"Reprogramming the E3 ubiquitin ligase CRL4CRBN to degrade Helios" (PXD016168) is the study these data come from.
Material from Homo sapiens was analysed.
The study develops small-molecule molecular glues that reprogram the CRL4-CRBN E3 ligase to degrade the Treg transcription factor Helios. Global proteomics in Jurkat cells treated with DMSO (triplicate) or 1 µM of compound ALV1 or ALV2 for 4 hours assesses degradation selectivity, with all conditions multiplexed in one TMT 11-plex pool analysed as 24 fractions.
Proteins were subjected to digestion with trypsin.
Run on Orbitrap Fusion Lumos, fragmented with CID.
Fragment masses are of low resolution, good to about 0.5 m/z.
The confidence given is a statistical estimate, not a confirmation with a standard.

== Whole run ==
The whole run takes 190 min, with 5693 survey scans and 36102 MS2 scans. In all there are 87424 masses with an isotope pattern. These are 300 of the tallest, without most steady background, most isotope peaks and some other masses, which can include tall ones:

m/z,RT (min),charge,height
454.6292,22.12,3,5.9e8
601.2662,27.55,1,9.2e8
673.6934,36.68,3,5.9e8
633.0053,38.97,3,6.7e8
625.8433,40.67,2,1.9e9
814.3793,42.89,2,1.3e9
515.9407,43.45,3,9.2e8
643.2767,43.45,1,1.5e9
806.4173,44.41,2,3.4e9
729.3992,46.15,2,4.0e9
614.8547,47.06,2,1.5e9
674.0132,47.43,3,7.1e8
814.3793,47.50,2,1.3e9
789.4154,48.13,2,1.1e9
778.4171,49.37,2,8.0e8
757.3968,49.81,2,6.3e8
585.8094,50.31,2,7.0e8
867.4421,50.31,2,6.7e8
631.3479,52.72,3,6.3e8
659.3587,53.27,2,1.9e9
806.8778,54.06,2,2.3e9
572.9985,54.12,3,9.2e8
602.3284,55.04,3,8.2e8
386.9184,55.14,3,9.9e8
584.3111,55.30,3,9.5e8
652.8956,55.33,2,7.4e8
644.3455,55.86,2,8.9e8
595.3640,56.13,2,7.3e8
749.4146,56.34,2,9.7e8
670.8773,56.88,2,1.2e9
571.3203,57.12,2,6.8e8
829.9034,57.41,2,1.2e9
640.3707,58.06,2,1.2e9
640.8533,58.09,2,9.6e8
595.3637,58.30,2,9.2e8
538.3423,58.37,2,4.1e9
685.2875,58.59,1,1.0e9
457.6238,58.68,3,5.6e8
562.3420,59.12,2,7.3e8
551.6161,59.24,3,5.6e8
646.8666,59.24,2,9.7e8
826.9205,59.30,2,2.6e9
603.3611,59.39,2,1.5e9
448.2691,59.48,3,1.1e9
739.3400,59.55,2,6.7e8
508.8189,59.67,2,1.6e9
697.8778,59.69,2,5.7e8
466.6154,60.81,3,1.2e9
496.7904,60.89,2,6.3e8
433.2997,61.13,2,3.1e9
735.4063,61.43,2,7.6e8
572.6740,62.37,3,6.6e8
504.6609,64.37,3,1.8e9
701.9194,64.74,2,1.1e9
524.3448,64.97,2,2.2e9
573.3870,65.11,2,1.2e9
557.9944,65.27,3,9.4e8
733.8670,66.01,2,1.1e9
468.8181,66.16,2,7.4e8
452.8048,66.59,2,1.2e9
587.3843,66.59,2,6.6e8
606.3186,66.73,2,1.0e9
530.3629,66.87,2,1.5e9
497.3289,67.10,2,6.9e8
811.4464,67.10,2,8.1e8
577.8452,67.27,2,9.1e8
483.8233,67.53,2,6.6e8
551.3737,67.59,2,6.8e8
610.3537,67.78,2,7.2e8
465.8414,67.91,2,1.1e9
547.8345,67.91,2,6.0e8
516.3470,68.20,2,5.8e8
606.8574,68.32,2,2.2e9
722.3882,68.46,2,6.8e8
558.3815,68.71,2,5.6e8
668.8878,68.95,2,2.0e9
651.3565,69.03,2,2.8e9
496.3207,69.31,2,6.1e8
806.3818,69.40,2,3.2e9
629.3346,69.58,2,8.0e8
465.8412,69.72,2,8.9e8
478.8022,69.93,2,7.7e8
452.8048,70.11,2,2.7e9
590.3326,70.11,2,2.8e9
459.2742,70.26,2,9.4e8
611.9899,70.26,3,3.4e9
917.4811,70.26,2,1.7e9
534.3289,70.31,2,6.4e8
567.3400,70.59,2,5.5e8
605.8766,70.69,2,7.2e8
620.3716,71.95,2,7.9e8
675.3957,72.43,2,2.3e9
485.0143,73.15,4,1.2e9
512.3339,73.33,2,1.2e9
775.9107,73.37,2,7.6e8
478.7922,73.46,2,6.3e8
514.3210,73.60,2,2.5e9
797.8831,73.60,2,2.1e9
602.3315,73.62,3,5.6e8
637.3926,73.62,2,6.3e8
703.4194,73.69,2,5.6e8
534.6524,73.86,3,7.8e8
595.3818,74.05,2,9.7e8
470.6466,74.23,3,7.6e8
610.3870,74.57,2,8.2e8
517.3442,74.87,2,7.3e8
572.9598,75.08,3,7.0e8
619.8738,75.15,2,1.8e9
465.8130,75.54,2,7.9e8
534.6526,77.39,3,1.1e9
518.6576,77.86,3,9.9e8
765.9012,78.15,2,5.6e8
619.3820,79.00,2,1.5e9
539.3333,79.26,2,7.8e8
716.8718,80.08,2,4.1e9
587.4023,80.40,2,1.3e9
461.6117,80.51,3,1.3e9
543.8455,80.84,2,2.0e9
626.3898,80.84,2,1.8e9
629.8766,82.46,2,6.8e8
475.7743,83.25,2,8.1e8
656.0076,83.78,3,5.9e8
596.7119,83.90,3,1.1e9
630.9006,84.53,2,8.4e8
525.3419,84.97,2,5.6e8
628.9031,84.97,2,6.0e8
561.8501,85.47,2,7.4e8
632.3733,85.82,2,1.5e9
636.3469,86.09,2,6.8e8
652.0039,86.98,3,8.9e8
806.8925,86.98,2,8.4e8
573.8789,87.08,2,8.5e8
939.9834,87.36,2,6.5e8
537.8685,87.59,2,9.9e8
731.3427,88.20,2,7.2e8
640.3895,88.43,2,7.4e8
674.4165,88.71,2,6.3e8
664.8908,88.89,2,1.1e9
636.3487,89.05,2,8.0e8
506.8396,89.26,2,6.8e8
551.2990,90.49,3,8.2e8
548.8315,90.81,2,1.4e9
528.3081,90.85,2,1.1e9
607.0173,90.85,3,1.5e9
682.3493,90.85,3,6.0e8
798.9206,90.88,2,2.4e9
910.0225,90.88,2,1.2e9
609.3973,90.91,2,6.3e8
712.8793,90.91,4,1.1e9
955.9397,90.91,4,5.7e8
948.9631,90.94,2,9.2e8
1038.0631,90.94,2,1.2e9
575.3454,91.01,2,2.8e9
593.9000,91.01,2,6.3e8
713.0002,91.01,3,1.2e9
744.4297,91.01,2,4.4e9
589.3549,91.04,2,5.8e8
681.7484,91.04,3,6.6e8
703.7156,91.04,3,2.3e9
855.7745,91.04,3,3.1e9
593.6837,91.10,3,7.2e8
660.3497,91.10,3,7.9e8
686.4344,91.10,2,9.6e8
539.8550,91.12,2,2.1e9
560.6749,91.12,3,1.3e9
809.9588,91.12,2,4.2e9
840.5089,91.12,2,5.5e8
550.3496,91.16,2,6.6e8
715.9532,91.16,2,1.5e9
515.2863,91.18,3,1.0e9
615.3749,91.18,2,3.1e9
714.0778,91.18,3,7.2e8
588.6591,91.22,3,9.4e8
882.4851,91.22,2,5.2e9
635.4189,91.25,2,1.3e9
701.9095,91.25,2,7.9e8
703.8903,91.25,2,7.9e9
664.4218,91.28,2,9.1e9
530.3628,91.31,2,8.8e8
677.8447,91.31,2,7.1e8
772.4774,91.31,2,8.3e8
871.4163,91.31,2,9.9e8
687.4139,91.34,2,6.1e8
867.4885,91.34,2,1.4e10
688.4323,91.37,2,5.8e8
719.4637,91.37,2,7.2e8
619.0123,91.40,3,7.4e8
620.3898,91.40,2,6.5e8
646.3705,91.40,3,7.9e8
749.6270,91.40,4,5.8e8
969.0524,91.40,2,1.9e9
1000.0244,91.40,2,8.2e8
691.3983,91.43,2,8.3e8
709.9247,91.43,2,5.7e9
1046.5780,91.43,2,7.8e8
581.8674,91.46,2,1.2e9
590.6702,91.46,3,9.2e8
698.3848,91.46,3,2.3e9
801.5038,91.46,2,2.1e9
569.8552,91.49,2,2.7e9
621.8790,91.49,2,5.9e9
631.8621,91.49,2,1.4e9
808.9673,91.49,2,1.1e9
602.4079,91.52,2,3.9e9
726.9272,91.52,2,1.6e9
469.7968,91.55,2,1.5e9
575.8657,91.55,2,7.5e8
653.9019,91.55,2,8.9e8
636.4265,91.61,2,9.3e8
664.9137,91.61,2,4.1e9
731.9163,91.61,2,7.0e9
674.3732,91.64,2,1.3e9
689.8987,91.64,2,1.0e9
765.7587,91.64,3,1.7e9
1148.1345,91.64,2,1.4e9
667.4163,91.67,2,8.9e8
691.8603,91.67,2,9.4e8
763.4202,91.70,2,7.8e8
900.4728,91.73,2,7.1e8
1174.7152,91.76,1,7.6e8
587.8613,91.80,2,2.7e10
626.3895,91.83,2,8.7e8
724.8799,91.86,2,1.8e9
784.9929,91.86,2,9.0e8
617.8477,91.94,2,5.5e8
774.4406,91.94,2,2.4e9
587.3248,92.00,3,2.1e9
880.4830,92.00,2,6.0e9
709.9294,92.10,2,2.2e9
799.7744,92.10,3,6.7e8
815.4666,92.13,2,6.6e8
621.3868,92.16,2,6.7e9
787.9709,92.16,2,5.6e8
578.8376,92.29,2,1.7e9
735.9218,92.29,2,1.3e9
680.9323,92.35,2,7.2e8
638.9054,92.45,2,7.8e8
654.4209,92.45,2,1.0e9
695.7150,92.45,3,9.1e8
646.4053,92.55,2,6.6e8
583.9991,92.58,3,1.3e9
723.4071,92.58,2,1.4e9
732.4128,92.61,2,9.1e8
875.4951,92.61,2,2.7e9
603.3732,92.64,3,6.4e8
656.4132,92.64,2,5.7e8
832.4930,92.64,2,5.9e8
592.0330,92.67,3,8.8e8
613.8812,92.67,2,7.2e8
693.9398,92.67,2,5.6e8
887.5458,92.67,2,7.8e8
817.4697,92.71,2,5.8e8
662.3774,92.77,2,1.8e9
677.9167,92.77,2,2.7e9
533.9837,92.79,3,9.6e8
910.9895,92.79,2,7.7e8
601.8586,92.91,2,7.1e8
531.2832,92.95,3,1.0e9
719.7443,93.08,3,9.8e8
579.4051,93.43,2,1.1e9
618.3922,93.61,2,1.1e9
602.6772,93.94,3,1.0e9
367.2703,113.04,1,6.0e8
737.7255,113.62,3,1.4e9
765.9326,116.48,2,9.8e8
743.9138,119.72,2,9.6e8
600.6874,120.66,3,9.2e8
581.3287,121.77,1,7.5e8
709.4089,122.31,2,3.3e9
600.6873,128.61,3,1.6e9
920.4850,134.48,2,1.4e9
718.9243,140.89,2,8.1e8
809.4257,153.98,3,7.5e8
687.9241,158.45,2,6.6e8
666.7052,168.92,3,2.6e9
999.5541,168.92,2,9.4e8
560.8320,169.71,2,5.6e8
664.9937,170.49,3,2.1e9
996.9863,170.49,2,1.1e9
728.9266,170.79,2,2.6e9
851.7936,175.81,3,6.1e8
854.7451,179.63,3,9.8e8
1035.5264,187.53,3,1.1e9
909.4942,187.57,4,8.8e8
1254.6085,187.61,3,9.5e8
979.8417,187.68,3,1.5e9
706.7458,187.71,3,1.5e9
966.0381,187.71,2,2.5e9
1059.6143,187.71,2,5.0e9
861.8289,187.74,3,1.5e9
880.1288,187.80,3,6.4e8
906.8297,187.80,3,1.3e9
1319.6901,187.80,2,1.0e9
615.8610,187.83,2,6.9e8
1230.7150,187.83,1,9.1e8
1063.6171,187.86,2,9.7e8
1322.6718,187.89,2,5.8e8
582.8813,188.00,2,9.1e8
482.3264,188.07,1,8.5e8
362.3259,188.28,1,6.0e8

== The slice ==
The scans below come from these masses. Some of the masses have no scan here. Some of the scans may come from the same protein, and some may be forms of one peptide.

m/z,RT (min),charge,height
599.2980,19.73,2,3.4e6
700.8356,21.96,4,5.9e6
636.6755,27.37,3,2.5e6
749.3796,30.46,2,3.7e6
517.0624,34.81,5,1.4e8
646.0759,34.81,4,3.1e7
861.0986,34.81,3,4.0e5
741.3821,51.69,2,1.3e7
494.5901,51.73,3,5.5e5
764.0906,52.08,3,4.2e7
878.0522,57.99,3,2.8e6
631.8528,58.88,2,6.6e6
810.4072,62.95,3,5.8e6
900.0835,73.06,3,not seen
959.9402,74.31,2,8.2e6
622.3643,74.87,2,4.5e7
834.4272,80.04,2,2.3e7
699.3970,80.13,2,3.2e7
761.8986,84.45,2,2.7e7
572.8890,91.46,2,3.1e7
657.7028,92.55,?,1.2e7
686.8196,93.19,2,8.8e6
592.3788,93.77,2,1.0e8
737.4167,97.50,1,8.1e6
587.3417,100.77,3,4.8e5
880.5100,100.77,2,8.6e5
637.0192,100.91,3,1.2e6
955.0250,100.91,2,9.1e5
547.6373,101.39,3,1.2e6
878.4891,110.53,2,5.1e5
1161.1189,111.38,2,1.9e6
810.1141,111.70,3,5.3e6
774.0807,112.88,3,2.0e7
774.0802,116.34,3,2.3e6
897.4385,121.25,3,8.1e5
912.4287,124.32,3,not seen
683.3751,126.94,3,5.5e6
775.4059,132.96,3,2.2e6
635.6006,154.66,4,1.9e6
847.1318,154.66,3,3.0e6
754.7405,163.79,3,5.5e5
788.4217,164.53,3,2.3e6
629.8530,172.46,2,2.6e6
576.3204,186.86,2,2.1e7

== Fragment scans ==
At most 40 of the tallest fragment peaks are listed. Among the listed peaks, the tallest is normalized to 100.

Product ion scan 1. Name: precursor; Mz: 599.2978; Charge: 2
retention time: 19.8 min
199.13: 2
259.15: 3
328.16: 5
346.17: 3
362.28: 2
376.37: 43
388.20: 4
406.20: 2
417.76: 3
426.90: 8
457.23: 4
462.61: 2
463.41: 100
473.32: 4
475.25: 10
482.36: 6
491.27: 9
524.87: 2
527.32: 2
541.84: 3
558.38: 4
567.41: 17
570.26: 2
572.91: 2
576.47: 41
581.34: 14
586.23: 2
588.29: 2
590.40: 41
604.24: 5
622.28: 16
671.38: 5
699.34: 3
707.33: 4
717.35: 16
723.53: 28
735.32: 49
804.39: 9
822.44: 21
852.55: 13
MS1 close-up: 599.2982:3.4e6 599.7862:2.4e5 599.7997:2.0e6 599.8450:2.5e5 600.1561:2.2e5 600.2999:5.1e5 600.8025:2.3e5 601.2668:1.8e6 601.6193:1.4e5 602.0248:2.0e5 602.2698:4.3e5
Sequence: DTEEM[+15.9949]LSK[+229.1629]
Match probability: 99%
Peak identities:
463.41 → y2
735.32 → b6
376.37 → y1
576.47 → y3
590.40 → prec-H2O^2
723.53 → y4
822.44 → b7
717.35 → b6-H2O
622.28 → b5
852.55 → y5
475.25 → b4
491.27 → y6^2
804.39 → b7-H2O
426.90 → y5^2
482.36 → y6-H2O^2
604.24 → b5-H2O
328.16 → b3-H2O
558.38 → y3-H2O
457.23 → b4-H2O
707.33 → a6
541.84 → y7^2
346.17 → b3
199.13 → b2-H2O

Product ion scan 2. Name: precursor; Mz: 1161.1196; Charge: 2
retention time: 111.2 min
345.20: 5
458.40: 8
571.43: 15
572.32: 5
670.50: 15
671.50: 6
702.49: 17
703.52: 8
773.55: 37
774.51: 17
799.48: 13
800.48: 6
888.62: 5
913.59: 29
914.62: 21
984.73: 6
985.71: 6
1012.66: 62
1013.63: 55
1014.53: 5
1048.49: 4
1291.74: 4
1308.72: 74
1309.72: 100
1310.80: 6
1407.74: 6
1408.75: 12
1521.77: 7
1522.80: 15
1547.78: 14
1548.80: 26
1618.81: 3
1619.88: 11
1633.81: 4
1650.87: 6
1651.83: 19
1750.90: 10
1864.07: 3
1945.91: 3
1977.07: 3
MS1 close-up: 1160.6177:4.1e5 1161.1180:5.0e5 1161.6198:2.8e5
Sequence: [+229.1629]-DLLVENVPYC[+57.0215]DAPTQK[+229.1629] as its M+1 isotope
Match probability: 98%
Peak identities:
1308.72 → y9
1012.66 → b7
773.55 → y5
913.59 → b6
914.62 → b6 iso1
774.51 → y5 iso1
702.49 → y4
670.50 → b4
571.43 → b3
1547.78 → b11
799.48 → b5
703.52 → y4 iso1
458.40 → b2
1521.77 → y11
800.48 → b5 iso1
1650.87 → y12
671.50 → b4 iso1
984.73 → a7
1407.74 → y10
572.32 → b3 iso1
888.62 → y6
345.20 → b1
1291.74 → y9-NH3
1048.49 → y7
1633.81 → y12-NH3
1618.81 → b12

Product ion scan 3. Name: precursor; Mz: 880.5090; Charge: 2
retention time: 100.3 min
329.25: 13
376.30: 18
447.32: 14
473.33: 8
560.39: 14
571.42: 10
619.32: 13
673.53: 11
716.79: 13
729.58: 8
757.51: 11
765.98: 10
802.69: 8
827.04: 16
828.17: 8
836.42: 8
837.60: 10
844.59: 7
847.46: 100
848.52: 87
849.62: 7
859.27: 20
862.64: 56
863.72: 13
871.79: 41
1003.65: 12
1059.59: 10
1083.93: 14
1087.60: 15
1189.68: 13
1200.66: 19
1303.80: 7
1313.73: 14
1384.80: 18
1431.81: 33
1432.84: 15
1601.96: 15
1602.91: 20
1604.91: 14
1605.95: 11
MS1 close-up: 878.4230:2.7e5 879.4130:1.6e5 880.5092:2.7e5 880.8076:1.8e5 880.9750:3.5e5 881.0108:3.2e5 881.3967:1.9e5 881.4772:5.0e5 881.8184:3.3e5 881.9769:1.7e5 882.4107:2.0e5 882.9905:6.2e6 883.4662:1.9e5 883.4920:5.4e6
Sequence: [+229.1629]-VQNWNSEILAK[+229.1629]
Match probability: 99%
Peak identities:
871.79 → prec-H2O^2
1431.81 → y10
1200.66 → b8
1384.80 → b10
376.30 → y1
1432.84 → y10 iso1
1087.60 → b7
560.39 → y3
447.32 → y2
1313.73 → b9
1189.68 → y8
329.25 → b1
1003.65 → y7
757.51 → b4
673.53 → y4
571.42 → b3
1059.59 → a7
802.69 → y5
729.58 → a4
1303.80 → y9

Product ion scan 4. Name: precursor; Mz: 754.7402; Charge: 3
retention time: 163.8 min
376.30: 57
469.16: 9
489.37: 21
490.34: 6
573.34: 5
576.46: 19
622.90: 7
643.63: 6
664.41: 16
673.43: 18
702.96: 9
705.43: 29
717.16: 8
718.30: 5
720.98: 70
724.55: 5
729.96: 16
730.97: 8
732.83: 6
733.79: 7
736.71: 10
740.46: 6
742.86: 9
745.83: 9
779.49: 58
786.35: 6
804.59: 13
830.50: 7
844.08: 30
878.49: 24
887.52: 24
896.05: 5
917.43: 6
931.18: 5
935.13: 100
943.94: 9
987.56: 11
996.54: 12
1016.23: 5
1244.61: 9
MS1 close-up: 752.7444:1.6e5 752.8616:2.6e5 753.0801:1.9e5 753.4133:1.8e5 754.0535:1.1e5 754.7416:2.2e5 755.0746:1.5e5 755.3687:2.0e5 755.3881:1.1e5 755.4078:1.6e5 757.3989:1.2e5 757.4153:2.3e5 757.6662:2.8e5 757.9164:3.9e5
Sequence: [+229.1629]-QC[+57.0215]PGSGEEAVTLVESLK[+229.1629]
Match probability: 90%
Peak identities:
935.13 → b16-H2O^2
720.98 → b12-H2O^2
779.49 → b13^2
376.30 → y1
844.08 → b14^2
705.43 → y4
887.52 → b15^2
878.49 → b15-H2O^2
489.37 → y2
576.46 → y3
673.43 → b11^2
664.41 → b11-H2O^2
729.96 → b12^2
804.59 → y5
1244.61 → b10
943.94 → b16^2 or y16-H2O^2
622.90 → b10^2
573.34 → b9^2

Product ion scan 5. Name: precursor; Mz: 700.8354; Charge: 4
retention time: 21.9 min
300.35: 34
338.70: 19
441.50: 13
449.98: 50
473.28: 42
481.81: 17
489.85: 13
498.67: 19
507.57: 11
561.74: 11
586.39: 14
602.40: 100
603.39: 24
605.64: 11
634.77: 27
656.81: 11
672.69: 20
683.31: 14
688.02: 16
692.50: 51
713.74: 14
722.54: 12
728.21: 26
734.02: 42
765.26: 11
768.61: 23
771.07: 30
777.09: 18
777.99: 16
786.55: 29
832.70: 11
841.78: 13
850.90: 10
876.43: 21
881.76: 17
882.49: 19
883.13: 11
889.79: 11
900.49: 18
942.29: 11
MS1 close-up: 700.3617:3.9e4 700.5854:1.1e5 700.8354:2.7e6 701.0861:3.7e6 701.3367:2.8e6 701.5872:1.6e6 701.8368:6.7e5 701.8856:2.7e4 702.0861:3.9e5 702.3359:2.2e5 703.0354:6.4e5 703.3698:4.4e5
Sequence: [+229.1629]-QDEPSNSNQEINSDDRRPQWR
Match probability: 99%
Peak identities:
602.40 → b3
449.98 → y6^2
734.02 → y18^3
473.28 → b2
786.55 → b5 or y12^2
603.39 → b3 iso1
672.69 → y16^3
882.49 → b6-H2O
777.09 → y19^3
900.49 → b6
586.39 → y4
507.57 → y7^2
605.64 → y14^3

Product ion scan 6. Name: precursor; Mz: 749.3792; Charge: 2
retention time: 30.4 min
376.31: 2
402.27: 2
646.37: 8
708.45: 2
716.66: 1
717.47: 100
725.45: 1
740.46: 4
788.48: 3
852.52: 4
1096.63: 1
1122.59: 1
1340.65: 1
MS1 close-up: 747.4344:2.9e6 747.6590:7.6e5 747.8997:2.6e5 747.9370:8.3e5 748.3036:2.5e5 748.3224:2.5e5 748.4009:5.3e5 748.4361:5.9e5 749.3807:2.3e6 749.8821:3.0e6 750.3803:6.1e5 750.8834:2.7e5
Sequence: [+229.1629]-GDEDSLM[+15.9949]EK[+229.1629]
Match probability: 90%
Peak identities:
646.37 → b4
852.52 → y5
740.46 → prec-H2O^2
402.27 → b2
376.31 → y1
1096.63 → y7
1122.59 → b8

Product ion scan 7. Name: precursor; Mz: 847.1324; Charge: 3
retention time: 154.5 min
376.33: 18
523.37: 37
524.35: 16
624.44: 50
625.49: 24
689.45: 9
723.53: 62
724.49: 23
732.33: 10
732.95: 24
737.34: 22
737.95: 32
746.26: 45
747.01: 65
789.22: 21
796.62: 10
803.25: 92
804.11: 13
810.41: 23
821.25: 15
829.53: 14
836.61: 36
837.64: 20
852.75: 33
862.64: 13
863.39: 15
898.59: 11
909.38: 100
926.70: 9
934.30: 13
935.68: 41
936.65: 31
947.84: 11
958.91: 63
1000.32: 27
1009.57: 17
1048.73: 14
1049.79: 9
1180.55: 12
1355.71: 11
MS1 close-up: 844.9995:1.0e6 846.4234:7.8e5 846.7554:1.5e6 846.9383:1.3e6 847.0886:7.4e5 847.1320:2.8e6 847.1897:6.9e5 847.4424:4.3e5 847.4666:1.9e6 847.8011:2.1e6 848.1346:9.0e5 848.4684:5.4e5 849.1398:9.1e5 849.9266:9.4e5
Sequence: [+229.1629]-DYLTGTGQDSSHLVLVTFK[+229.1629]
Match probability: 99%
Peak identities:
909.38 → b15^2 or y15^2
803.25 → b13^2
958.91 → b16^2
723.53 → y4
624.44 → y3
746.26 → b12^2
935.68 → y6
523.37 → y2
836.61 → y5
852.75 → b14^2
737.95 → y11^2
936.65 → y6 iso1
625.49 → y3 iso1
724.49 → y4 iso1
837.64 → y5 iso1
376.33 → y1
524.35 → y2 iso1
1048.73 → y7
1180.55 → b9
1049.79 → y7 iso1

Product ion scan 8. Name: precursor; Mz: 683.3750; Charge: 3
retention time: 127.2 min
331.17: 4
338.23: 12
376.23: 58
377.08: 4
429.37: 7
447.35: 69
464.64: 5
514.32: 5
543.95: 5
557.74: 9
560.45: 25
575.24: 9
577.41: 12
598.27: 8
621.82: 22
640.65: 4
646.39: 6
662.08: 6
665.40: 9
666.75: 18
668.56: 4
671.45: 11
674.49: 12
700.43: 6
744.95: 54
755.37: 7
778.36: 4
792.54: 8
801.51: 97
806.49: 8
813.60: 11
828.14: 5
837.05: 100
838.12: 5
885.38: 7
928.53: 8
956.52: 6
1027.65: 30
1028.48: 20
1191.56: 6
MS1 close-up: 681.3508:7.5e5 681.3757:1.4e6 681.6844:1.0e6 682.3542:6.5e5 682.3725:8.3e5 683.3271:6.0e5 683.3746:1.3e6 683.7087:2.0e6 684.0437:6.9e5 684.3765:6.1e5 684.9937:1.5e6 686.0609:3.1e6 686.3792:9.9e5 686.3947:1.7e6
Sequence: [+229.1629]-QDQVLDVSGADMLAK[+229.1629]
Match probability: 99%
Peak identities:
837.05 → b14^2
801.51 → b13^2
447.35 → y2
376.23 → y1
744.95 → b12^2
1027.65 → b7
560.45 → y3
621.82 → b10^2
1028.48 → b7 iso1
577.41 → b9-H2O^2
674.49 → y4-NH3
813.60 → b5
557.74 → b8^2
928.53 → b6
806.49 → y5
792.54 → b13-H2O^2
429.37 → y2-H2O
700.43 → b4
828.14 → b14-H2O^2
514.32 → b7^2
377.08 → y1 iso1

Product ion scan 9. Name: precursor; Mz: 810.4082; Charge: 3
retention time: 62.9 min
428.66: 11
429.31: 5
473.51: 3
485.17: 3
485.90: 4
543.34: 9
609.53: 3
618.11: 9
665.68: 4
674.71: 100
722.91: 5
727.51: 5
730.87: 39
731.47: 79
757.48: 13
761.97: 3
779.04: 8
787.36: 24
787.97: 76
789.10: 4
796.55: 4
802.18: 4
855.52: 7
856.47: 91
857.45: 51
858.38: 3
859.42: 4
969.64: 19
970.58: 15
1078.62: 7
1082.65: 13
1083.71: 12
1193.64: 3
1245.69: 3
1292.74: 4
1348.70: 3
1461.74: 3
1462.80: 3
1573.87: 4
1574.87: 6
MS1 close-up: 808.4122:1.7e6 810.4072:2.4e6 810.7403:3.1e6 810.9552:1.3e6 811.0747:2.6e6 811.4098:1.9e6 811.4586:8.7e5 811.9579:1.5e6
Sequence: [+229.1629]-NTNDANSC[+57.0215]QIIIPQNQVN[+0.9840]R
Match probability: 10%
Close rivals: [+229.1629]-NTNDANSC[+57.0215]QIIIPQN[+0.9840]QVNR, 10%; [+229.1629]-NTNDANSC[+57.0215]QIIIPQNQ[+0.9840]VNR, 5%; [+229.1629]-NTNDANSC[+57.0215]QIIIPQ[+0.9840]NQVNR, 5%
Peak identities (first sequence):
674.71 → b10^2
856.47 → y7
857.45 → y7 iso1
730.87 → b11^2
787.36 → b12^2
969.64 → y8
1082.65 → y9
428.66 → y7^2
618.11 → b9^2
1078.62 → a8
727.51 → b5-H2O
859.42 → b6
1573.87 → b12

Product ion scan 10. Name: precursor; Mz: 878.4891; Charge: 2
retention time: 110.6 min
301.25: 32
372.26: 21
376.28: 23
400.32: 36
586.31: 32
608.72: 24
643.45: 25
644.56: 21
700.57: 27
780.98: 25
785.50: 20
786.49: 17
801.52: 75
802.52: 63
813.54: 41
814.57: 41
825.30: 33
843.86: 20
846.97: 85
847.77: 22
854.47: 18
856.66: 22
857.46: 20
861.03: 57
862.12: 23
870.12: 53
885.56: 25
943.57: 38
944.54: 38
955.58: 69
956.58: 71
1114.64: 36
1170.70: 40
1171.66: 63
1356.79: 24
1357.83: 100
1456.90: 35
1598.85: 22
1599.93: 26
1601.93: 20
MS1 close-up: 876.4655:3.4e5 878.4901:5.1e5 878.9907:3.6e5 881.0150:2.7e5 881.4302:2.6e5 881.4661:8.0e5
Sequence: [+229.1629]-AVWGGLAAPGASLGSGR
Match probability: 99%
Peak identities:
801.52 → y9
955.58 → b8
813.54 → b6
1170.70 → y14
943.57 → y11
400.32 → b2
586.31 → b3 or y14^2
301.25 → b1
700.57 → b5
643.45 → b4
1356.79 → y15
376.28 → y4
856.66 → a7
372.26 → a2
785.50 → a6
854.47 → y10-H2O

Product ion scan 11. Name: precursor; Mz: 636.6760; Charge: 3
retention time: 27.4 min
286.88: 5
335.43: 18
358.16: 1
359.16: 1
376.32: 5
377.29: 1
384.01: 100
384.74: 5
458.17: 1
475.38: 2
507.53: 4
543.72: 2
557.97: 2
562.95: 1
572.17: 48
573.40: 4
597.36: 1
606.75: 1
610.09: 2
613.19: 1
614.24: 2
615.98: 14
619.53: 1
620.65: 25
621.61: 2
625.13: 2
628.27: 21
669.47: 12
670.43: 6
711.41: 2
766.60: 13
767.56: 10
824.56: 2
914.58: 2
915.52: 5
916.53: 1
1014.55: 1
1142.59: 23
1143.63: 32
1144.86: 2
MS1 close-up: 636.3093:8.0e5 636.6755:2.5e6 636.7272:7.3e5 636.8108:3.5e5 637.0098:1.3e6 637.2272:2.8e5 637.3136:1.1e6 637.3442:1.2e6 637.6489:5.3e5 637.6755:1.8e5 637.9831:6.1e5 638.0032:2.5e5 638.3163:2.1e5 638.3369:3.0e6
Sequence: [+229.1629]-HTSAEEEEPPPVK[+229.1629]
Match probability: 99%
Peak identities:
384.01 → y5^2
572.17 → b8^2
620.65 → b9^2
1142.59 → b8
335.43 → y4^2
766.60 → y5
669.47 → y4
670.43 → y4 iso1
286.88 → y3^2
376.32 → y1
507.53 → b7^2
377.29 → y1 iso1

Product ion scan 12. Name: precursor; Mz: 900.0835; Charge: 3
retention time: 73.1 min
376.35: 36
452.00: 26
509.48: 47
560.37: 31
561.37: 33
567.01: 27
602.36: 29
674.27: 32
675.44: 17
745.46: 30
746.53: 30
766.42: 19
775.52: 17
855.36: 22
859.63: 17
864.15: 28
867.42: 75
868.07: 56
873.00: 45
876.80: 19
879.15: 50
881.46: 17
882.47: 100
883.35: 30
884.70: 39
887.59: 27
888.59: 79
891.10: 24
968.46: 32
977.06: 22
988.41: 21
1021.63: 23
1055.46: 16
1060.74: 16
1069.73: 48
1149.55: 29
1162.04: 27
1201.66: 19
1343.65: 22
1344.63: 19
Sequence: not identified

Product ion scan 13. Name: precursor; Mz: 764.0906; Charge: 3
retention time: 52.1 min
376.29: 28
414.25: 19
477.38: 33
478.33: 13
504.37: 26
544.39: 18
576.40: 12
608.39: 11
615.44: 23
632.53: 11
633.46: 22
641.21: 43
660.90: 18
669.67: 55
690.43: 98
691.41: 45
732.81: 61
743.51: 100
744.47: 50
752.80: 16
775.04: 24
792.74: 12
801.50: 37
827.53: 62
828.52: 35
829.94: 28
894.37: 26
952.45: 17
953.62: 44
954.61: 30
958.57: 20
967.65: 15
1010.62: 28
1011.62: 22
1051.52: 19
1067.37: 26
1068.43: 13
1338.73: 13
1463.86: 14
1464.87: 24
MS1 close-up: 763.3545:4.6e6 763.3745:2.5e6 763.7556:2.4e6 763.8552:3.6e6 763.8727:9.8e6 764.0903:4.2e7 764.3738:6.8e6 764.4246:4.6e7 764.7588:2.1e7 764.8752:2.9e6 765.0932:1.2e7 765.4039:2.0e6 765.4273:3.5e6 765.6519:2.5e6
Sequence: [+229.1629]-QSVAQPLGPENLHGEQK[+229.1629]
Match probability: 99%
Peak identities:
743.51 → b5
690.43 → y4
827.53 → y5
732.81 → b12^2
669.67 → y10^2
744.47 → b5 iso1
691.41 → y4 iso1
953.62 → b7
641.21 → y9^2
828.52 → y5 iso1
477.38 → b7^2
954.61 → b7 iso1
376.29 → y1
1010.62 → b8
894.37 → b15^2
504.37 → y2
615.44 → b4
633.46 → y3
1011.62 → b8 iso1
414.25 → y5^2
544.39 → b3
1463.86 → b12

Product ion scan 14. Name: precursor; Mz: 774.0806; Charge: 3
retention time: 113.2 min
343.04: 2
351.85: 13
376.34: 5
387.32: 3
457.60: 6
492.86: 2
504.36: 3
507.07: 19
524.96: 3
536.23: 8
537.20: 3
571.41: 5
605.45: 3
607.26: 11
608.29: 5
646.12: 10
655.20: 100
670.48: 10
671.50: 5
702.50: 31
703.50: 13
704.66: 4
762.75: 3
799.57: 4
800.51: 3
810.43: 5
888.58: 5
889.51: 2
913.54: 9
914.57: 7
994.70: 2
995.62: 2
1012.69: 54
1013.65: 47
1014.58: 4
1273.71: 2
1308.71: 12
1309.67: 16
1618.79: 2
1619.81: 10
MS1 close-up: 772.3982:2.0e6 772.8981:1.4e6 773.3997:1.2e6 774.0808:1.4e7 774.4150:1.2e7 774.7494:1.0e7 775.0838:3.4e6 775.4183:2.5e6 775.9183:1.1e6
Sequence: [+229.1629]-DLLVENVPYC[+57.0215]DAPTQK[+229.1629]
Match probability: 99%
Peak identities:
655.20 → y9^2
1012.69 → b7
702.50 → y4
507.07 → b7^2
703.50 → y4 iso1
351.85 → y4^2
1308.71 → y9
646.12 → y9-H2O^2
670.48 → b4
913.54 → b6
914.57 → b6 iso1
376.34 → y1
888.58 → y6
671.50 → b4 iso1
571.41 → b3
799.57 → b5
387.32 → y5^2
605.45 → y3
504.36 → y2
524.96 → y7^2
1618.79 → b12
995.62 → b7-NH3
994.70 → b7-H2O
889.51 → y6 iso1

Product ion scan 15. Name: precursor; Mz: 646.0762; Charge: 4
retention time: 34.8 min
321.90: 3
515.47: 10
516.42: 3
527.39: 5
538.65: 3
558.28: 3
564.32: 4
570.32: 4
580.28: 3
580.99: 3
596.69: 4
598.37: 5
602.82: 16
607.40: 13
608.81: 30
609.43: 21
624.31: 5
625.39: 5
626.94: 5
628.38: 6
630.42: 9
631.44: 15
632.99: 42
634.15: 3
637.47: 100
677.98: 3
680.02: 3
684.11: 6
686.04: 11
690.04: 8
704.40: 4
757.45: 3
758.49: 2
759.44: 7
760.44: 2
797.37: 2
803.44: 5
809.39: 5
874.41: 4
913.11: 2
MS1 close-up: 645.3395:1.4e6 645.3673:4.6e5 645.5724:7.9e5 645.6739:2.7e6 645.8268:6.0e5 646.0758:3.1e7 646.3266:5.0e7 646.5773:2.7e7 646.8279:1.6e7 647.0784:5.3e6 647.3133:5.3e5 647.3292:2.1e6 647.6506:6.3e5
Sequence: [+229.1629]-LGDDEDREPSLRPDDDRVPR
Match probability: 99%
Peak identities:
609.43 → b14^3
686.04 → b16^3
515.47 → b3
630.42 → b4
759.44 → b5
625.39 → y5-NH3
527.39 → y4
874.41 → b6
757.45 → y6
516.42 → b3 iso1
580.28 → b8^2
760.44 → b5 iso1
913.11 → b14^2

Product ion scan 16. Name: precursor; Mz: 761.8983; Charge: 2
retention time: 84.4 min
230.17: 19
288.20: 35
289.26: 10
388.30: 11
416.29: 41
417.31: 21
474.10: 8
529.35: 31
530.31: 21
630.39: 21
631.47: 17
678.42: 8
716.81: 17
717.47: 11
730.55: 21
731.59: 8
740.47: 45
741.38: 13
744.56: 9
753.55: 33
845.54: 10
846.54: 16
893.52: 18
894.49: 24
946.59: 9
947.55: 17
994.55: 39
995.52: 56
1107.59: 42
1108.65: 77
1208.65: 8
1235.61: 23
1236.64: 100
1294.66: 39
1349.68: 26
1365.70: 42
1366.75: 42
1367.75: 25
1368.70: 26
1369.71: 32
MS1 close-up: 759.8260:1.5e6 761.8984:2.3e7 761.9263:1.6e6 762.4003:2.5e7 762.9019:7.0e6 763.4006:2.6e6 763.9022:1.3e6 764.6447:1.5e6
Sequence: [+229.1629]-WLTSQTC[+57.0215]EIR
Match probability: 99%
Peak identities:
1107.59 → y9
416.29 → b1
994.55 → y8
288.20 → y2
529.35 → b2
1235.61 → b8
630.39 → b3
417.31 → y3
893.52 → y7
388.30 → a1
717.47 → b4
845.54 → b5
946.59 → b6
678.42 → y5

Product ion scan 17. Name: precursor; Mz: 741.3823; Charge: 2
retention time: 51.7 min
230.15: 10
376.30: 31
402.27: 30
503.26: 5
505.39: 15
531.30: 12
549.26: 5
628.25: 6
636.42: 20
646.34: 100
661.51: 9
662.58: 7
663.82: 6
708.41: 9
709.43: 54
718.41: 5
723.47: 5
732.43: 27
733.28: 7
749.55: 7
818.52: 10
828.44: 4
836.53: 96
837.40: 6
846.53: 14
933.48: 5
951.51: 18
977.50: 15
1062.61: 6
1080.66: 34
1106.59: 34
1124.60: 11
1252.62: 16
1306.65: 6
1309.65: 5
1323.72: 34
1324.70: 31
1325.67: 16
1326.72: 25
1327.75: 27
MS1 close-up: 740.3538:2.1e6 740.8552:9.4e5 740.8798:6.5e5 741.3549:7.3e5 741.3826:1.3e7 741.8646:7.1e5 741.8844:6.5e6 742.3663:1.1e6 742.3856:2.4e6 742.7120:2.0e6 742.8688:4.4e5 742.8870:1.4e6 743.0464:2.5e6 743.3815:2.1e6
Compared with scan 6, the neutral mass is about 15.99 Da lighter. The peaks in common include scan 6's b2, b4 and y1. Moved by the same mass: that scan's b8 to 1106.59, y5 to 836.53, y7 to 1080.66.
Sequence: [+229.1629]-GDEDSLMEK[+229.1629]
Match probability: 99%
Peak identities:
646.34 → b4
836.53 → y5
1106.59 → b8
1080.66 → y7
376.30 → y1
402.27 → b2
636.42 → y3
951.51 → y6
977.50 → b7
505.39 → y2
846.53 → b6
531.30 → b3
818.52 → y5-H2O
749.55 → y4
628.25 → b4-H2O
1062.61 → y7-H2O
837.40 → y5 iso1
503.26 → a3
933.48 → y6-H2O
828.44 → b6-H2O

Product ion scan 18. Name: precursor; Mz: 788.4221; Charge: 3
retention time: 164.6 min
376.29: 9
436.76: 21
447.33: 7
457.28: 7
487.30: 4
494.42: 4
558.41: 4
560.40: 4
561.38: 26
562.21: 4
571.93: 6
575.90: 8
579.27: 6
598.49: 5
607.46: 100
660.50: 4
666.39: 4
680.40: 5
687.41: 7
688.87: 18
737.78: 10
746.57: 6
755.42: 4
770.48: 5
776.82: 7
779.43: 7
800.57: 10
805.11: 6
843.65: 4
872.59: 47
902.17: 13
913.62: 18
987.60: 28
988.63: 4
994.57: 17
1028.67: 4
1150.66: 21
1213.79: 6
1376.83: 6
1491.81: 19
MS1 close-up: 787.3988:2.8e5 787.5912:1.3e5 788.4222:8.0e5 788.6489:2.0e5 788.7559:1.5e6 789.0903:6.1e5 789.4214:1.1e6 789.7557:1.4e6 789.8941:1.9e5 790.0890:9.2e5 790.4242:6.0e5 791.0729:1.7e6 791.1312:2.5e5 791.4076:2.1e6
Sequence: [+229.1629]-SAVAELIDNAYDPDVNAK[+229.1629]
Match probability: 99%
Peak identities:
607.46 → b10^2
872.59 → y6
987.60 → y7
561.38 → y3
436.76 → y6^2
1150.66 → y8
1491.81 → b12
913.62 → b7
688.87 → b11^2
994.57 → b17^2
902.17 → b15^2
800.57 → b6
737.78 → b12-H2O^2
376.29 → y1
575.90 → y8^2
687.41 → b5
447.33 → y2
746.57 → b12^2
1213.79 → b10
1376.83 → b11
571.93 → b9^2
598.49 → b10-H2O^2
558.41 → b4
660.50 → y4
487.30 → b3
562.21 → y3 iso1
843.65 → b14-H2O^2
1028.67 → b8
494.42 → y7^2

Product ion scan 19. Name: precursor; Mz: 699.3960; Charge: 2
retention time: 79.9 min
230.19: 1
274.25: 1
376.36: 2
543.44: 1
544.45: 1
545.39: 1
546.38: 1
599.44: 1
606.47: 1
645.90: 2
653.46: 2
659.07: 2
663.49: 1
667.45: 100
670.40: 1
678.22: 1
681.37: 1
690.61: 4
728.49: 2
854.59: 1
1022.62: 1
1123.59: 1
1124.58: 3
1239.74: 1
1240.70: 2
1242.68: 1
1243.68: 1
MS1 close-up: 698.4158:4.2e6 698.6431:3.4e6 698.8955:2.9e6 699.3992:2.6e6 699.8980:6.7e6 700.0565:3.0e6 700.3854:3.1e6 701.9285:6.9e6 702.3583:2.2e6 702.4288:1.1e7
Sequence: [+229.1629]-AANLEM[+15.9949]FK[+229.1629]
Match probability: 90%
Peak identities:
690.61 → prec-H2O^2
376.36 → y1
728.49 → b5
670.40 → y3
599.44 → b4
1022.62 → b7

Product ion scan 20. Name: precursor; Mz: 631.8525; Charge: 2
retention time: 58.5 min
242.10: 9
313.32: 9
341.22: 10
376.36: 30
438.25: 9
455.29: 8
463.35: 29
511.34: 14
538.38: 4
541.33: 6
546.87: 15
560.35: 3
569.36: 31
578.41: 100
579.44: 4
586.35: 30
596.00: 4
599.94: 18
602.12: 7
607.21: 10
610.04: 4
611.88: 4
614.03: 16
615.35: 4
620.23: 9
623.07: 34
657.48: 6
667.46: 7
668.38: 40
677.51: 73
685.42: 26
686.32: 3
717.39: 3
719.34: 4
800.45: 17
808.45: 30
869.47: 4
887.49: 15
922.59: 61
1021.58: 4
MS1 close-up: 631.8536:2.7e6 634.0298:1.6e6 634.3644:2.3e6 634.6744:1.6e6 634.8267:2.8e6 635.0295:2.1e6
Sequence: GLAVNMVDSK[+229.1629]
Match probability: 99%
Peak identities:
578.41 → y3
677.51 → y4
922.59 → y6
668.38 → b7-NH3
623.07 → prec-H2O^2
569.36 → b6-NH3
808.45 → y5
376.36 → y1
586.35 → b6
463.35 → y2
685.42 → b7
800.45 → b8
887.49 → b9
546.87 → y8^2
511.34 → y7^2
341.22 → b4
438.25 → b5-NH3
242.10 → b3
313.32 → a4
455.29 → b5
667.46 → b7-H2O
657.48 → a7
1021.58 → y7
579.44 → y3 iso1
869.47 → b9-H2O
686.32 → b7 iso1
560.35 → y3-H2O

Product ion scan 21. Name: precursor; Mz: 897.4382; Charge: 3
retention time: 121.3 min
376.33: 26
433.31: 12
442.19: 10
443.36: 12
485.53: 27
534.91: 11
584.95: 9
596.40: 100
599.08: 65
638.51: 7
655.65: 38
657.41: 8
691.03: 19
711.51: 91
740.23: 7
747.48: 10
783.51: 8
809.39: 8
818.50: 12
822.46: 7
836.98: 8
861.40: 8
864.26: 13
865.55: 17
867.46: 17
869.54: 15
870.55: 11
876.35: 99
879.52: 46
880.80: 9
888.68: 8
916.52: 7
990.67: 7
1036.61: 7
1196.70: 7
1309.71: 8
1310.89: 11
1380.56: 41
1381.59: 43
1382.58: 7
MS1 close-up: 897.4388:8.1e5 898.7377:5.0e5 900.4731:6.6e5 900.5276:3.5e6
Sequence: [+229.1629]-ILNHFDVQLPESM[+15.9949]EDDGLSER as its M+1 isotope
Match probability: 60%
Peak identities:
876.35 → b13-H2O^2
599.08 → b8^2
1381.59 → y12 iso1
1380.56 → y12
655.65 → b9^2
485.53 → b6^2
691.03 → y12^2
534.91 → b7^2
747.48 → y13^2
1309.71 → b9
1196.70 → b8

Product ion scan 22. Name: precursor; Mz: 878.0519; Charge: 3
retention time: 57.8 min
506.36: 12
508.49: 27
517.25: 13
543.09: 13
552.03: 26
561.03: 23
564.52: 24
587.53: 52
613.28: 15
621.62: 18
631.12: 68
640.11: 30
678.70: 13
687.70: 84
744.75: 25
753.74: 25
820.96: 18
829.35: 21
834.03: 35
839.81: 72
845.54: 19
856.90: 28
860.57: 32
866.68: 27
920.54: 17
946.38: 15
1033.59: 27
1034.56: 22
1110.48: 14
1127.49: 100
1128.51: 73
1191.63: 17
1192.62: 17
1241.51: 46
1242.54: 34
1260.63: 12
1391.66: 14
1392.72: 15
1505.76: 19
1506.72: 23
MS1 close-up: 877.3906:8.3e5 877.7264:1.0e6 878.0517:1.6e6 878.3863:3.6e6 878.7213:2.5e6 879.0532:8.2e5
Sequence: [+229.1629]-EC[+57.0215]DQGTLSASLNPSNSESS[+79.9663]PSR
Match probability: 55%
Close rivals: [+229.1629]-EC[+57.0215]DQGTLSASLNPSNSESSPS[+79.9663]R, 15%; [+229.1629]-EC[+57.0215]DQGTLSASLNPSNSES[+79.9663]SPSR, 10%
Peak identities (first sequence):
1127.49 → y10
687.70 → b11-H2O^2
1128.51 → y10 iso1
1241.51 → y11
1242.54 → y11 iso1
856.90 → y16^2
1033.59 → b7
753.74 → b12^2
564.52 → y10^2
561.03 → b8^2
1034.56 → b7 iso1
829.35 → y7
1505.76 → b12
621.62 → y11^2
1191.63 → b9
920.54 → b6
946.38 → b16^2
1392.72 → b11 iso1
613.28 → y5
1110.48 → y10-NH3
1391.66 → b11
517.25 → b7^2
1260.63 → b10-H2O

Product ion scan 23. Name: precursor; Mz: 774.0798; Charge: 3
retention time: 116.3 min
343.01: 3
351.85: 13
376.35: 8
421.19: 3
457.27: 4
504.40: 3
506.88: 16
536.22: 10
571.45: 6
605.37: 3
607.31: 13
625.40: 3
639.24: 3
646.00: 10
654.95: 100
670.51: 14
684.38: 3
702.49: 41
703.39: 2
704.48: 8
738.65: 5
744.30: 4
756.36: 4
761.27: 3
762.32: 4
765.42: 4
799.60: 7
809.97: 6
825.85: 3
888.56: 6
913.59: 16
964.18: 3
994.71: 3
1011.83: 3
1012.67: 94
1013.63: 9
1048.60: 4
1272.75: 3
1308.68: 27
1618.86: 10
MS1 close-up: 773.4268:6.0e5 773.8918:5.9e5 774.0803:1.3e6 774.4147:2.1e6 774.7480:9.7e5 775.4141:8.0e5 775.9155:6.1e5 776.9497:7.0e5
The same precursor as scan 14, but 3 min later. Shared peaks include that scan's y1, y2, y3, y4, y4^2, y6, y9 and y9^2.
Sequence: [+229.1629]-DLLVENVPYC[+57.0215]DAPTQK[+229.1629]
Match probability: 99%
Peak identities:
654.95 → y9^2
1012.67 → b7
702.49 → y4
1308.68 → y9
506.88 → b7^2
913.59 → b6
670.51 → b4
351.85 → y4^2
1618.86 → b12
646.00 → y9-H2O^2
1013.63 → b7 iso1
704.48 → y10^2
376.35 → y1
799.60 → b5
571.45 → b3
809.97 → b12^2
888.56 → y6
1048.60 → y7
765.42 → b11-H2O^2
504.40 → y2
605.37 → y3
825.85 → y12^2
1272.75 → b9
994.71 → b7-H2O
964.18 → b15-H2O^2
703.39 → y4 iso1

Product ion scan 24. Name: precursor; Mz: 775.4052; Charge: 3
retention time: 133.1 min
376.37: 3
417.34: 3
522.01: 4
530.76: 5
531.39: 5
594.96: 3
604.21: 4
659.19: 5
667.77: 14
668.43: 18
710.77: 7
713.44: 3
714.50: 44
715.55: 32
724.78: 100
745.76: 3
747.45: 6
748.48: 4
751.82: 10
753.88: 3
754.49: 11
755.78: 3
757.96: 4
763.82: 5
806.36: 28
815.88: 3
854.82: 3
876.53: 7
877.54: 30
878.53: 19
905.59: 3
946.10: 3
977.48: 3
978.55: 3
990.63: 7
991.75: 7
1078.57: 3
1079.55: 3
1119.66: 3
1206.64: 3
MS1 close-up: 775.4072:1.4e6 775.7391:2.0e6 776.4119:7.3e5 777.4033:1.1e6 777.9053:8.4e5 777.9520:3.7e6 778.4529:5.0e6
Sequence: [+229.1629]-M[+15.9949]GEAIETTQQLYPSLLER
Match probability: 99%
Peak identities:
724.78 → b11^2 or y12^2
714.50 → y6
877.54 → y7
806.36 → b12^2
878.53 → y7 iso1
667.77 → b10^2
990.63 → y8
876.53 → b6
747.45 → b5
1078.57 → b8
977.48 → b7
594.96 → b9-H2O^2
1079.55 → b8 iso1
417.34 → y3
1206.64 → b9

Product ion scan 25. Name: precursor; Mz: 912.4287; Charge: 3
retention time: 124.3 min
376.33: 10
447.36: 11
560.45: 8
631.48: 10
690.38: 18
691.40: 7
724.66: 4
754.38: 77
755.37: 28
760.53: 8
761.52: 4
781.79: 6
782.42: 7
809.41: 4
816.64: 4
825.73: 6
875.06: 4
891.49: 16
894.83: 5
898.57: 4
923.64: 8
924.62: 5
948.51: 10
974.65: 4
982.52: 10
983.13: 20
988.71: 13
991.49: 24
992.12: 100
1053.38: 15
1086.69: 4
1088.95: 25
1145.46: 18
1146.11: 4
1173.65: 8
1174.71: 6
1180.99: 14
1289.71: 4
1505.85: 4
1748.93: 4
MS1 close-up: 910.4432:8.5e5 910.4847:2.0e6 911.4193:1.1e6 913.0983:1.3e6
Sequence: [+229.1629]-DM[+15.9949]FDPHGWSEDSYYEALAK[+229.1629]
Match probability: 99%
Peak identities:
754.38 → b4
755.37 → b4 iso1
991.49 → y15^2
1145.46 → b17^2
1053.38 → b15^2
1180.99 → b18^2
988.71 → b14^2
447.36 → y2
376.33 → y1
631.48 → y4
982.52 → y15-H2O^2
560.45 → y3
923.64 → y6
1173.65 → y8
760.53 → y5
1174.71 → y8 iso1
781.79 → b11^2
825.73 → b12^2
924.62 → y6 iso1
1086.69 → y7
724.66 → b10^2
761.52 → y5 iso1

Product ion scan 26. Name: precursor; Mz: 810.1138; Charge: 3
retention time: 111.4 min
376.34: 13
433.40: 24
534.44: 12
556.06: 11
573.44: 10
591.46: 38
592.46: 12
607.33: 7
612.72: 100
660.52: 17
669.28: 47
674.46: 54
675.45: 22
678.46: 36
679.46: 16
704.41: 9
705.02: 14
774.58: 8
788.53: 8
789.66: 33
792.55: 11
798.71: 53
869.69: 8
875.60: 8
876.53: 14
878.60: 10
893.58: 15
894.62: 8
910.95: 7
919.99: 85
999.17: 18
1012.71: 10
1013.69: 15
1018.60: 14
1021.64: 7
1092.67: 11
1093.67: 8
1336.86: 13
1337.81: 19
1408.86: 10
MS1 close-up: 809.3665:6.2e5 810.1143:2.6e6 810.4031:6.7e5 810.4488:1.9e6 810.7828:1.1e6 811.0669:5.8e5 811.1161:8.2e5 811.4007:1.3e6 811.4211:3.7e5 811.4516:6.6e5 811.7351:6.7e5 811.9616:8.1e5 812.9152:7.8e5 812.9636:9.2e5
Sequence: [+229.1629]-MLAEPPQNLIAQSQSGTGK[+229.1629]
Match probability: 99%
Peak identities:
612.72 → b9^2
674.46 → b4
669.28 → b10^2
591.46 → y4
678.46 → y5
433.40 → y2
675.45 → b4 iso1
679.46 → y5 iso1
893.58 → y7
376.34 → y1
1336.86 → b10
534.44 → y3
592.46 → y4 iso1
556.06 → b8^2
1092.67 → y9
573.44 → y4-H2O
704.41 → b11^2
894.62 → y7 iso1
875.60 → y7-H2O
788.53 → y6-H2O
1021.64 → y8

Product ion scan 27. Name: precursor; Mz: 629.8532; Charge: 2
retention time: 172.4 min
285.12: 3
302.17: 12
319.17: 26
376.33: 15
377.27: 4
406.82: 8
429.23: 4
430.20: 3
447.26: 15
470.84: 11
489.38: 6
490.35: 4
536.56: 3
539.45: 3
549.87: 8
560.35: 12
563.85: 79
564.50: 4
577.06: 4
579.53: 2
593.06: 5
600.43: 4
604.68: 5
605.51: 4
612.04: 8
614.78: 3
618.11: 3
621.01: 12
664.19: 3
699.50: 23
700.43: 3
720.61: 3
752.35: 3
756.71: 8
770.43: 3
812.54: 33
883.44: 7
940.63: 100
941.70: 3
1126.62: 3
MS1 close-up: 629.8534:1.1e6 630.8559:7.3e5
Sequence: [+229.1629]-LEQVLQWN
Match probability: 99%
Peak identities:
940.63 → b6
812.54 → b5
319.17 → y2
699.50 → b4
447.26 → y3
621.01 → prec-H2O^2
560.35 → y4
302.17 → y2-NH3
429.23 → y3-H2O
600.43 → b3
941.70 → b6 iso1
1126.62 → b7
700.43 → b4 iso1
770.43 → y6-NH3

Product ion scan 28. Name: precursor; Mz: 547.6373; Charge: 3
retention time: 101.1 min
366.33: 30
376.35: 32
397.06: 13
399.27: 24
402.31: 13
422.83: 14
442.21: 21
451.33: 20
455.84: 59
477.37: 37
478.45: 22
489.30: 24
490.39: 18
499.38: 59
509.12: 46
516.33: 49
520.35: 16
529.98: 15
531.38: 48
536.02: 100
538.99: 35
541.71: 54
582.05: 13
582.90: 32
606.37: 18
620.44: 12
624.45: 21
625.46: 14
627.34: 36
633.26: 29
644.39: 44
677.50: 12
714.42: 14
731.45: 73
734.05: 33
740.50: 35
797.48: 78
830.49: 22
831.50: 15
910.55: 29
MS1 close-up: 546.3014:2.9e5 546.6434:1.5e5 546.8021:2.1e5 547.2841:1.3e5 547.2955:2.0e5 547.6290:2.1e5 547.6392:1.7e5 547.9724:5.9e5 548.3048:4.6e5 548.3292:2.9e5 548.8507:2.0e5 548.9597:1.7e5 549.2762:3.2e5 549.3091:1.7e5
Sequence: [+229.1629]-FSYIGLSQNNLR
Match probability: 99%
Peak identities:
797.48 → b5
731.45 → y6
455.84 → b6^2
499.38 → b7^2
541.71 → prec-H2O^3
516.33 → y4
644.39 → y5
627.34 → b3
740.50 → b4
734.05 → b11^2
366.33 → y6^2
633.26 → y11^2
910.55 → b6
451.33 → y8^2
714.42 → y6-NH3
422.83 → y7^2
402.31 → y3
620.44 → b9^2
677.50 → b10^2

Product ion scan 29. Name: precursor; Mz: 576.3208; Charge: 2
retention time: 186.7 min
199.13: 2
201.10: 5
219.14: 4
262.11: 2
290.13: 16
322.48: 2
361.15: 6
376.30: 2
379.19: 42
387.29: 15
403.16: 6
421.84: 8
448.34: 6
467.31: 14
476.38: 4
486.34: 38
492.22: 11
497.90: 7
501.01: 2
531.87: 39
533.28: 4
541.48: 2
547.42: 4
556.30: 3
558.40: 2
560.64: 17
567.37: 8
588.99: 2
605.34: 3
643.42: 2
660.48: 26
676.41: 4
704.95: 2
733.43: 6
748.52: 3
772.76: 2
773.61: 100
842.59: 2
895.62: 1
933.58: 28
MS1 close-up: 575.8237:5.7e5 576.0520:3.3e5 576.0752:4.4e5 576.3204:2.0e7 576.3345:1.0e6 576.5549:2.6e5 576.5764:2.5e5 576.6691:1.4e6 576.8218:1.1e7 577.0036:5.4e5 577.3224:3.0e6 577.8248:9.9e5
Sequence: [+229.1629]-FVALIC[+57.0215]EA
Match probability: 99%
Peak identities:
773.61 → b5
379.19 → y3
933.58 → b6
660.48 → b4
492.22 → y4
567.37 → prec-H2O^2
361.15 → y3-H2O
448.34 → a2
201.10 → y2-H2O
547.42 → b3
676.41 → y6
219.14 → y2
476.38 → b2
605.34 → y5

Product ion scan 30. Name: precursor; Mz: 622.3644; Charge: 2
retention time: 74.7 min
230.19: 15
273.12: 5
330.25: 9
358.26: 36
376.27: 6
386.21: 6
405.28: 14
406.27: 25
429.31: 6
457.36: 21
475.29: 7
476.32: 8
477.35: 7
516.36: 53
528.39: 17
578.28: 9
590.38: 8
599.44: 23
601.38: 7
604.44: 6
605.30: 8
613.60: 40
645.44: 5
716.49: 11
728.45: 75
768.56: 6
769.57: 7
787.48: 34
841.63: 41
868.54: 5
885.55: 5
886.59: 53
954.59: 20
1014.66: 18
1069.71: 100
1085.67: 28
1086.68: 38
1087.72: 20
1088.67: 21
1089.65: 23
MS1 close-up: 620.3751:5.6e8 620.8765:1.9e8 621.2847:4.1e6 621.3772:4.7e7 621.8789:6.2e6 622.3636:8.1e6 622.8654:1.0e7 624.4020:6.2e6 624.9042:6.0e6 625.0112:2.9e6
Sequence: [+229.1629]-QVAAELLDR
Match probability: 99%
Peak identities:
1069.71 → b8
728.45 → b5
516.36 → y4
886.59 → y8
841.63 → b6
613.60 → prec-H2O^2
358.26 → b1
787.48 → y7
599.44 → b4
457.36 → b2
954.59 → b7
528.39 → b3
716.49 → y6
330.25 → a1
769.57 → y7-H2O
429.31 → a2
386.21 → y3-NH3
645.44 → y5
868.54 → y8-H2O
273.12 → y2-NH3

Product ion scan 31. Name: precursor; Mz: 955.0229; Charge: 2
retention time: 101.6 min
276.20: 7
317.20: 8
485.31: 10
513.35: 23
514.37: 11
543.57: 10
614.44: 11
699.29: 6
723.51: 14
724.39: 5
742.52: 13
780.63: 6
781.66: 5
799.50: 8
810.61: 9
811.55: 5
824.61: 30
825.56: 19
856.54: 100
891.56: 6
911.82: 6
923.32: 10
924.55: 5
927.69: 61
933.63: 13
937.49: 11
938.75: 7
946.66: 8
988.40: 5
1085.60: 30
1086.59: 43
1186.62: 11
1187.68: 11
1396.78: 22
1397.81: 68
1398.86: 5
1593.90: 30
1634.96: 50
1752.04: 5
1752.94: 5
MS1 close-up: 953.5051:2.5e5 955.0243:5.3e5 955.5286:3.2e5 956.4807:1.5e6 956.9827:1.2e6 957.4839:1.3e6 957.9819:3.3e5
Sequence: [+229.1629]-SPVPLTPPGC[+57.0215]VALDTR
Match probability: 90%
Peak identities:
1085.60 → y10
824.61 → b6
513.35 → b3
1396.78 → y13
825.56 → b6 iso1
723.51 → b5
1186.62 → y11
514.37 → b3 iso1
543.57 → y10^2
485.31 → a3
317.20 → b1
276.20 → y2
891.56 → y8
724.39 → b5 iso1
988.40 → y9

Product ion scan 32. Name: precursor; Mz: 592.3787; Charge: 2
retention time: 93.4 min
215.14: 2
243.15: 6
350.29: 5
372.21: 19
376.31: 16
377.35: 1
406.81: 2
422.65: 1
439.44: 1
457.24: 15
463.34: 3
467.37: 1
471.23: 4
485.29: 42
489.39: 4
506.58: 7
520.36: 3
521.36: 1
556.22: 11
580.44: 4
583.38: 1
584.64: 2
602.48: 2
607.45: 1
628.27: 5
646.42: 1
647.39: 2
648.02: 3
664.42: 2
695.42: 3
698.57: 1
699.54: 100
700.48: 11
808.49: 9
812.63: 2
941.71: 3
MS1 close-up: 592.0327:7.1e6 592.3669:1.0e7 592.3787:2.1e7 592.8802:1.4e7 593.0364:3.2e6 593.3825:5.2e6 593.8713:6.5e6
Sequence: LEEIPLIK[+229.1629]
Match probability: 99%
Peak identities:
699.54 → y4
485.29 → b4
372.21 → b3
376.31 → y1
457.24 → a4
700.48 → y4 iso1
808.49 → b7
243.15 → b2
350.29 → y4^2
489.39 → y2
695.42 → b6
941.71 → y6
406.81 → y5^2
215.14 → a2
812.63 → y5
602.48 → y3
377.35 → y1 iso1

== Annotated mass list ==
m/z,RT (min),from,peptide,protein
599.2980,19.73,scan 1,DTEEM[+15.9949]LSK[+229.1629],CHMP4B
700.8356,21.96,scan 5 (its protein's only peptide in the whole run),[+229.1629]-QDEPSNSNQEINSDDRRPQWR,ZNF106 (rests on one peptide)
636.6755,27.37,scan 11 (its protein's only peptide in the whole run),[+229.1629]-HTSAEEEEPPPVK[+229.1629],NSD3 (rests on one peptide)
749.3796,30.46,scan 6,[+229.1629]-GDEDSLM[+15.9949]EK[+229.1629],DNMBP
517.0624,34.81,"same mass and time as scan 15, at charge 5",[+229.1629]-LGDDEDREPSLRPDDDRVPR,EIF3A
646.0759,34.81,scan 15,[+229.1629]-LGDDEDREPSLRPDDDRVPR,EIF3A
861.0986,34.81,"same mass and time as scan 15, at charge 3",[+229.1629]-LGDDEDREPSLRPDDDRVPR,EIF3A
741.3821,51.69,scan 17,[+229.1629]-GDEDSLMEK[+229.1629],DNMBP
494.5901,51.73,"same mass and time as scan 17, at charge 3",[+229.1629]-GDEDSLMEK[+229.1629],DNMBP
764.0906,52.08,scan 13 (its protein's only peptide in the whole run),[+229.1629]-QSVAQPLGPENLHGEQK[+229.1629],USP20 (rests on one peptide)
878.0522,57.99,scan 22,[+229.1629]-EC[+57.0215]DQGTLSASLNPSNSESS[+79.9663]PSR (site uncertain),DNMBP
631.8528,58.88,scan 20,GLAVNMVDSK[+229.1629],DDX19A (or a close relative)
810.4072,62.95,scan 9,[+229.1629]-NTNDANSC[+57.0215]QIIIPQNQVN[+0.9840]R (only a guess),"GDI2 (or a close relative), if the peptide is right"
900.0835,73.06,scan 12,not assigned,-
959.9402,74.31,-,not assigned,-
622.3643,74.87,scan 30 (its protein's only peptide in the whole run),[+229.1629]-QVAAELLDR,FRA10AC1 (rests on one peptide)
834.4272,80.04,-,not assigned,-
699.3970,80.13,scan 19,[+229.1629]-AANLEM[+15.9949]FK[+229.1629],GATAD2B
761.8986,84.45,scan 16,[+229.1629]-WLTSQTC[+57.0215]EIR,WDCP
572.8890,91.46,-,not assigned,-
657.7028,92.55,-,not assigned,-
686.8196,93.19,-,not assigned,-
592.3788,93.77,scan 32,LEEIPLIK[+229.1629],EIF3A
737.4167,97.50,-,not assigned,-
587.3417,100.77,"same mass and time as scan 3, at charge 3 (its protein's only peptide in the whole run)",[+229.1629]-VQNWNSEILAK[+229.1629],GPSM2 (rests on one peptide)
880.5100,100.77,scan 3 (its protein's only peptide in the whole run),[+229.1629]-VQNWNSEILAK[+229.1629],GPSM2 (rests on one peptide)
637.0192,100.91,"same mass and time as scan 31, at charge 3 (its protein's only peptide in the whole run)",[+229.1629]-SPVPLTPPGC[+57.0215]VALDTR,MPV17L2 (rests on one peptide)
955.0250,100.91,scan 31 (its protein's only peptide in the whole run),[+229.1629]-SPVPLTPPGC[+57.0215]VALDTR,MPV17L2 (rests on one peptide)
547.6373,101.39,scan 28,[+229.1629]-FSYIGLSQNNLR,RANBP9
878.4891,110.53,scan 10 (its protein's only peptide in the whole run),[+229.1629]-AVWGGLAAPGASLGSGR,TARBP1 (rests on one peptide)
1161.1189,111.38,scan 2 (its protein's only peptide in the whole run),[+229.1629]-DLLVENVPYC[+57.0215]DAPTQK[+229.1629] as its M+1 isotope,LYRM7 (rests on one peptide)
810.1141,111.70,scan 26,[+229.1629]-MLAEPPQNLIAQSQSGTGK[+229.1629],DDX19A (or a close relative)
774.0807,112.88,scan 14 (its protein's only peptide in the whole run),[+229.1629]-DLLVENVPYC[+57.0215]DAPTQK[+229.1629],LYRM7 (rests on one peptide)
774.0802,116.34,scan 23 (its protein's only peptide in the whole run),[+229.1629]-DLLVENVPYC[+57.0215]DAPTQK[+229.1629],LYRM7 (rests on one peptide)
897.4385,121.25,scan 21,[+229.1629]-ILNHFDVQLPESM[+15.9949]EDDGLSER as its M+1 isotope (uncertain),"UTP20, if the peptide is right"
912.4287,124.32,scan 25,[+229.1629]-DM[+15.9949]FDPHGWSEDSYYEALAK[+229.1629],SAP30BP
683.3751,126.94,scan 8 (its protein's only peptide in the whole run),[+229.1629]-QDQVLDVSGADMLAK[+229.1629],ABHD6 (rests on one peptide)
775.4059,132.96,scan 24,[+229.1629]-M[+15.9949]GEAIETTQQLYPSLLER,RANBP9
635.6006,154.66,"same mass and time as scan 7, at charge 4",[+229.1629]-DYLTGTGQDSSHLVLVTFK[+229.1629],WDCP
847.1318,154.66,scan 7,[+229.1629]-DYLTGTGQDSSHLVLVTFK[+229.1629],WDCP
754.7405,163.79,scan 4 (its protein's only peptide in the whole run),[+229.1629]-QC[+57.0215]PGSGEEAVTLVESLK[+229.1629],ZNF18 (rests on one peptide)
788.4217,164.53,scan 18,[+229.1629]-SAVAELIDNAYDPDVNAK[+229.1629],MORC3
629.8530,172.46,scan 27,[+229.1629]-LEQVLQWN,ESYT1
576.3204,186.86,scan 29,[+229.1629]-FVALIC[+57.0215]EA,CORO1A

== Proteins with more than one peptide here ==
- Scans 6, 17 and 22: 2 peptides of Dynamin-binding protein (DNMBP, Q6XZF7). These scans cover residues 980-988 and 1412-1433 of its 1577 residues.
- Scans 7 and 16: 2 peptides of WD repeat and coiled-coil-containing protein (WDCP, Q9H6R7). These scans cover residues 100-109 and 307-325 of its 721 residues.
- Scans 15 and 32: 2 peptides of Eukaryotic translation initiation factor 3 subunit A (EIF3A, Q14152). These scans cover residues 704-711 and 940-959 of its 1382 residues.
- Scans 20 and 26: 2 peptides of ATP-dependent RNA helicase DDX19A (DDX19A, Q9NUU7). These scans cover residues 125-143 and 436-445 of its 478 residues. Each could also come from a close relative.
- Scans 24 and 28: 2 peptides of Ran-binding protein 9 (RANBP9, Q96S59). These scans cover residues 175-186 and 419-436 of its 729 residues.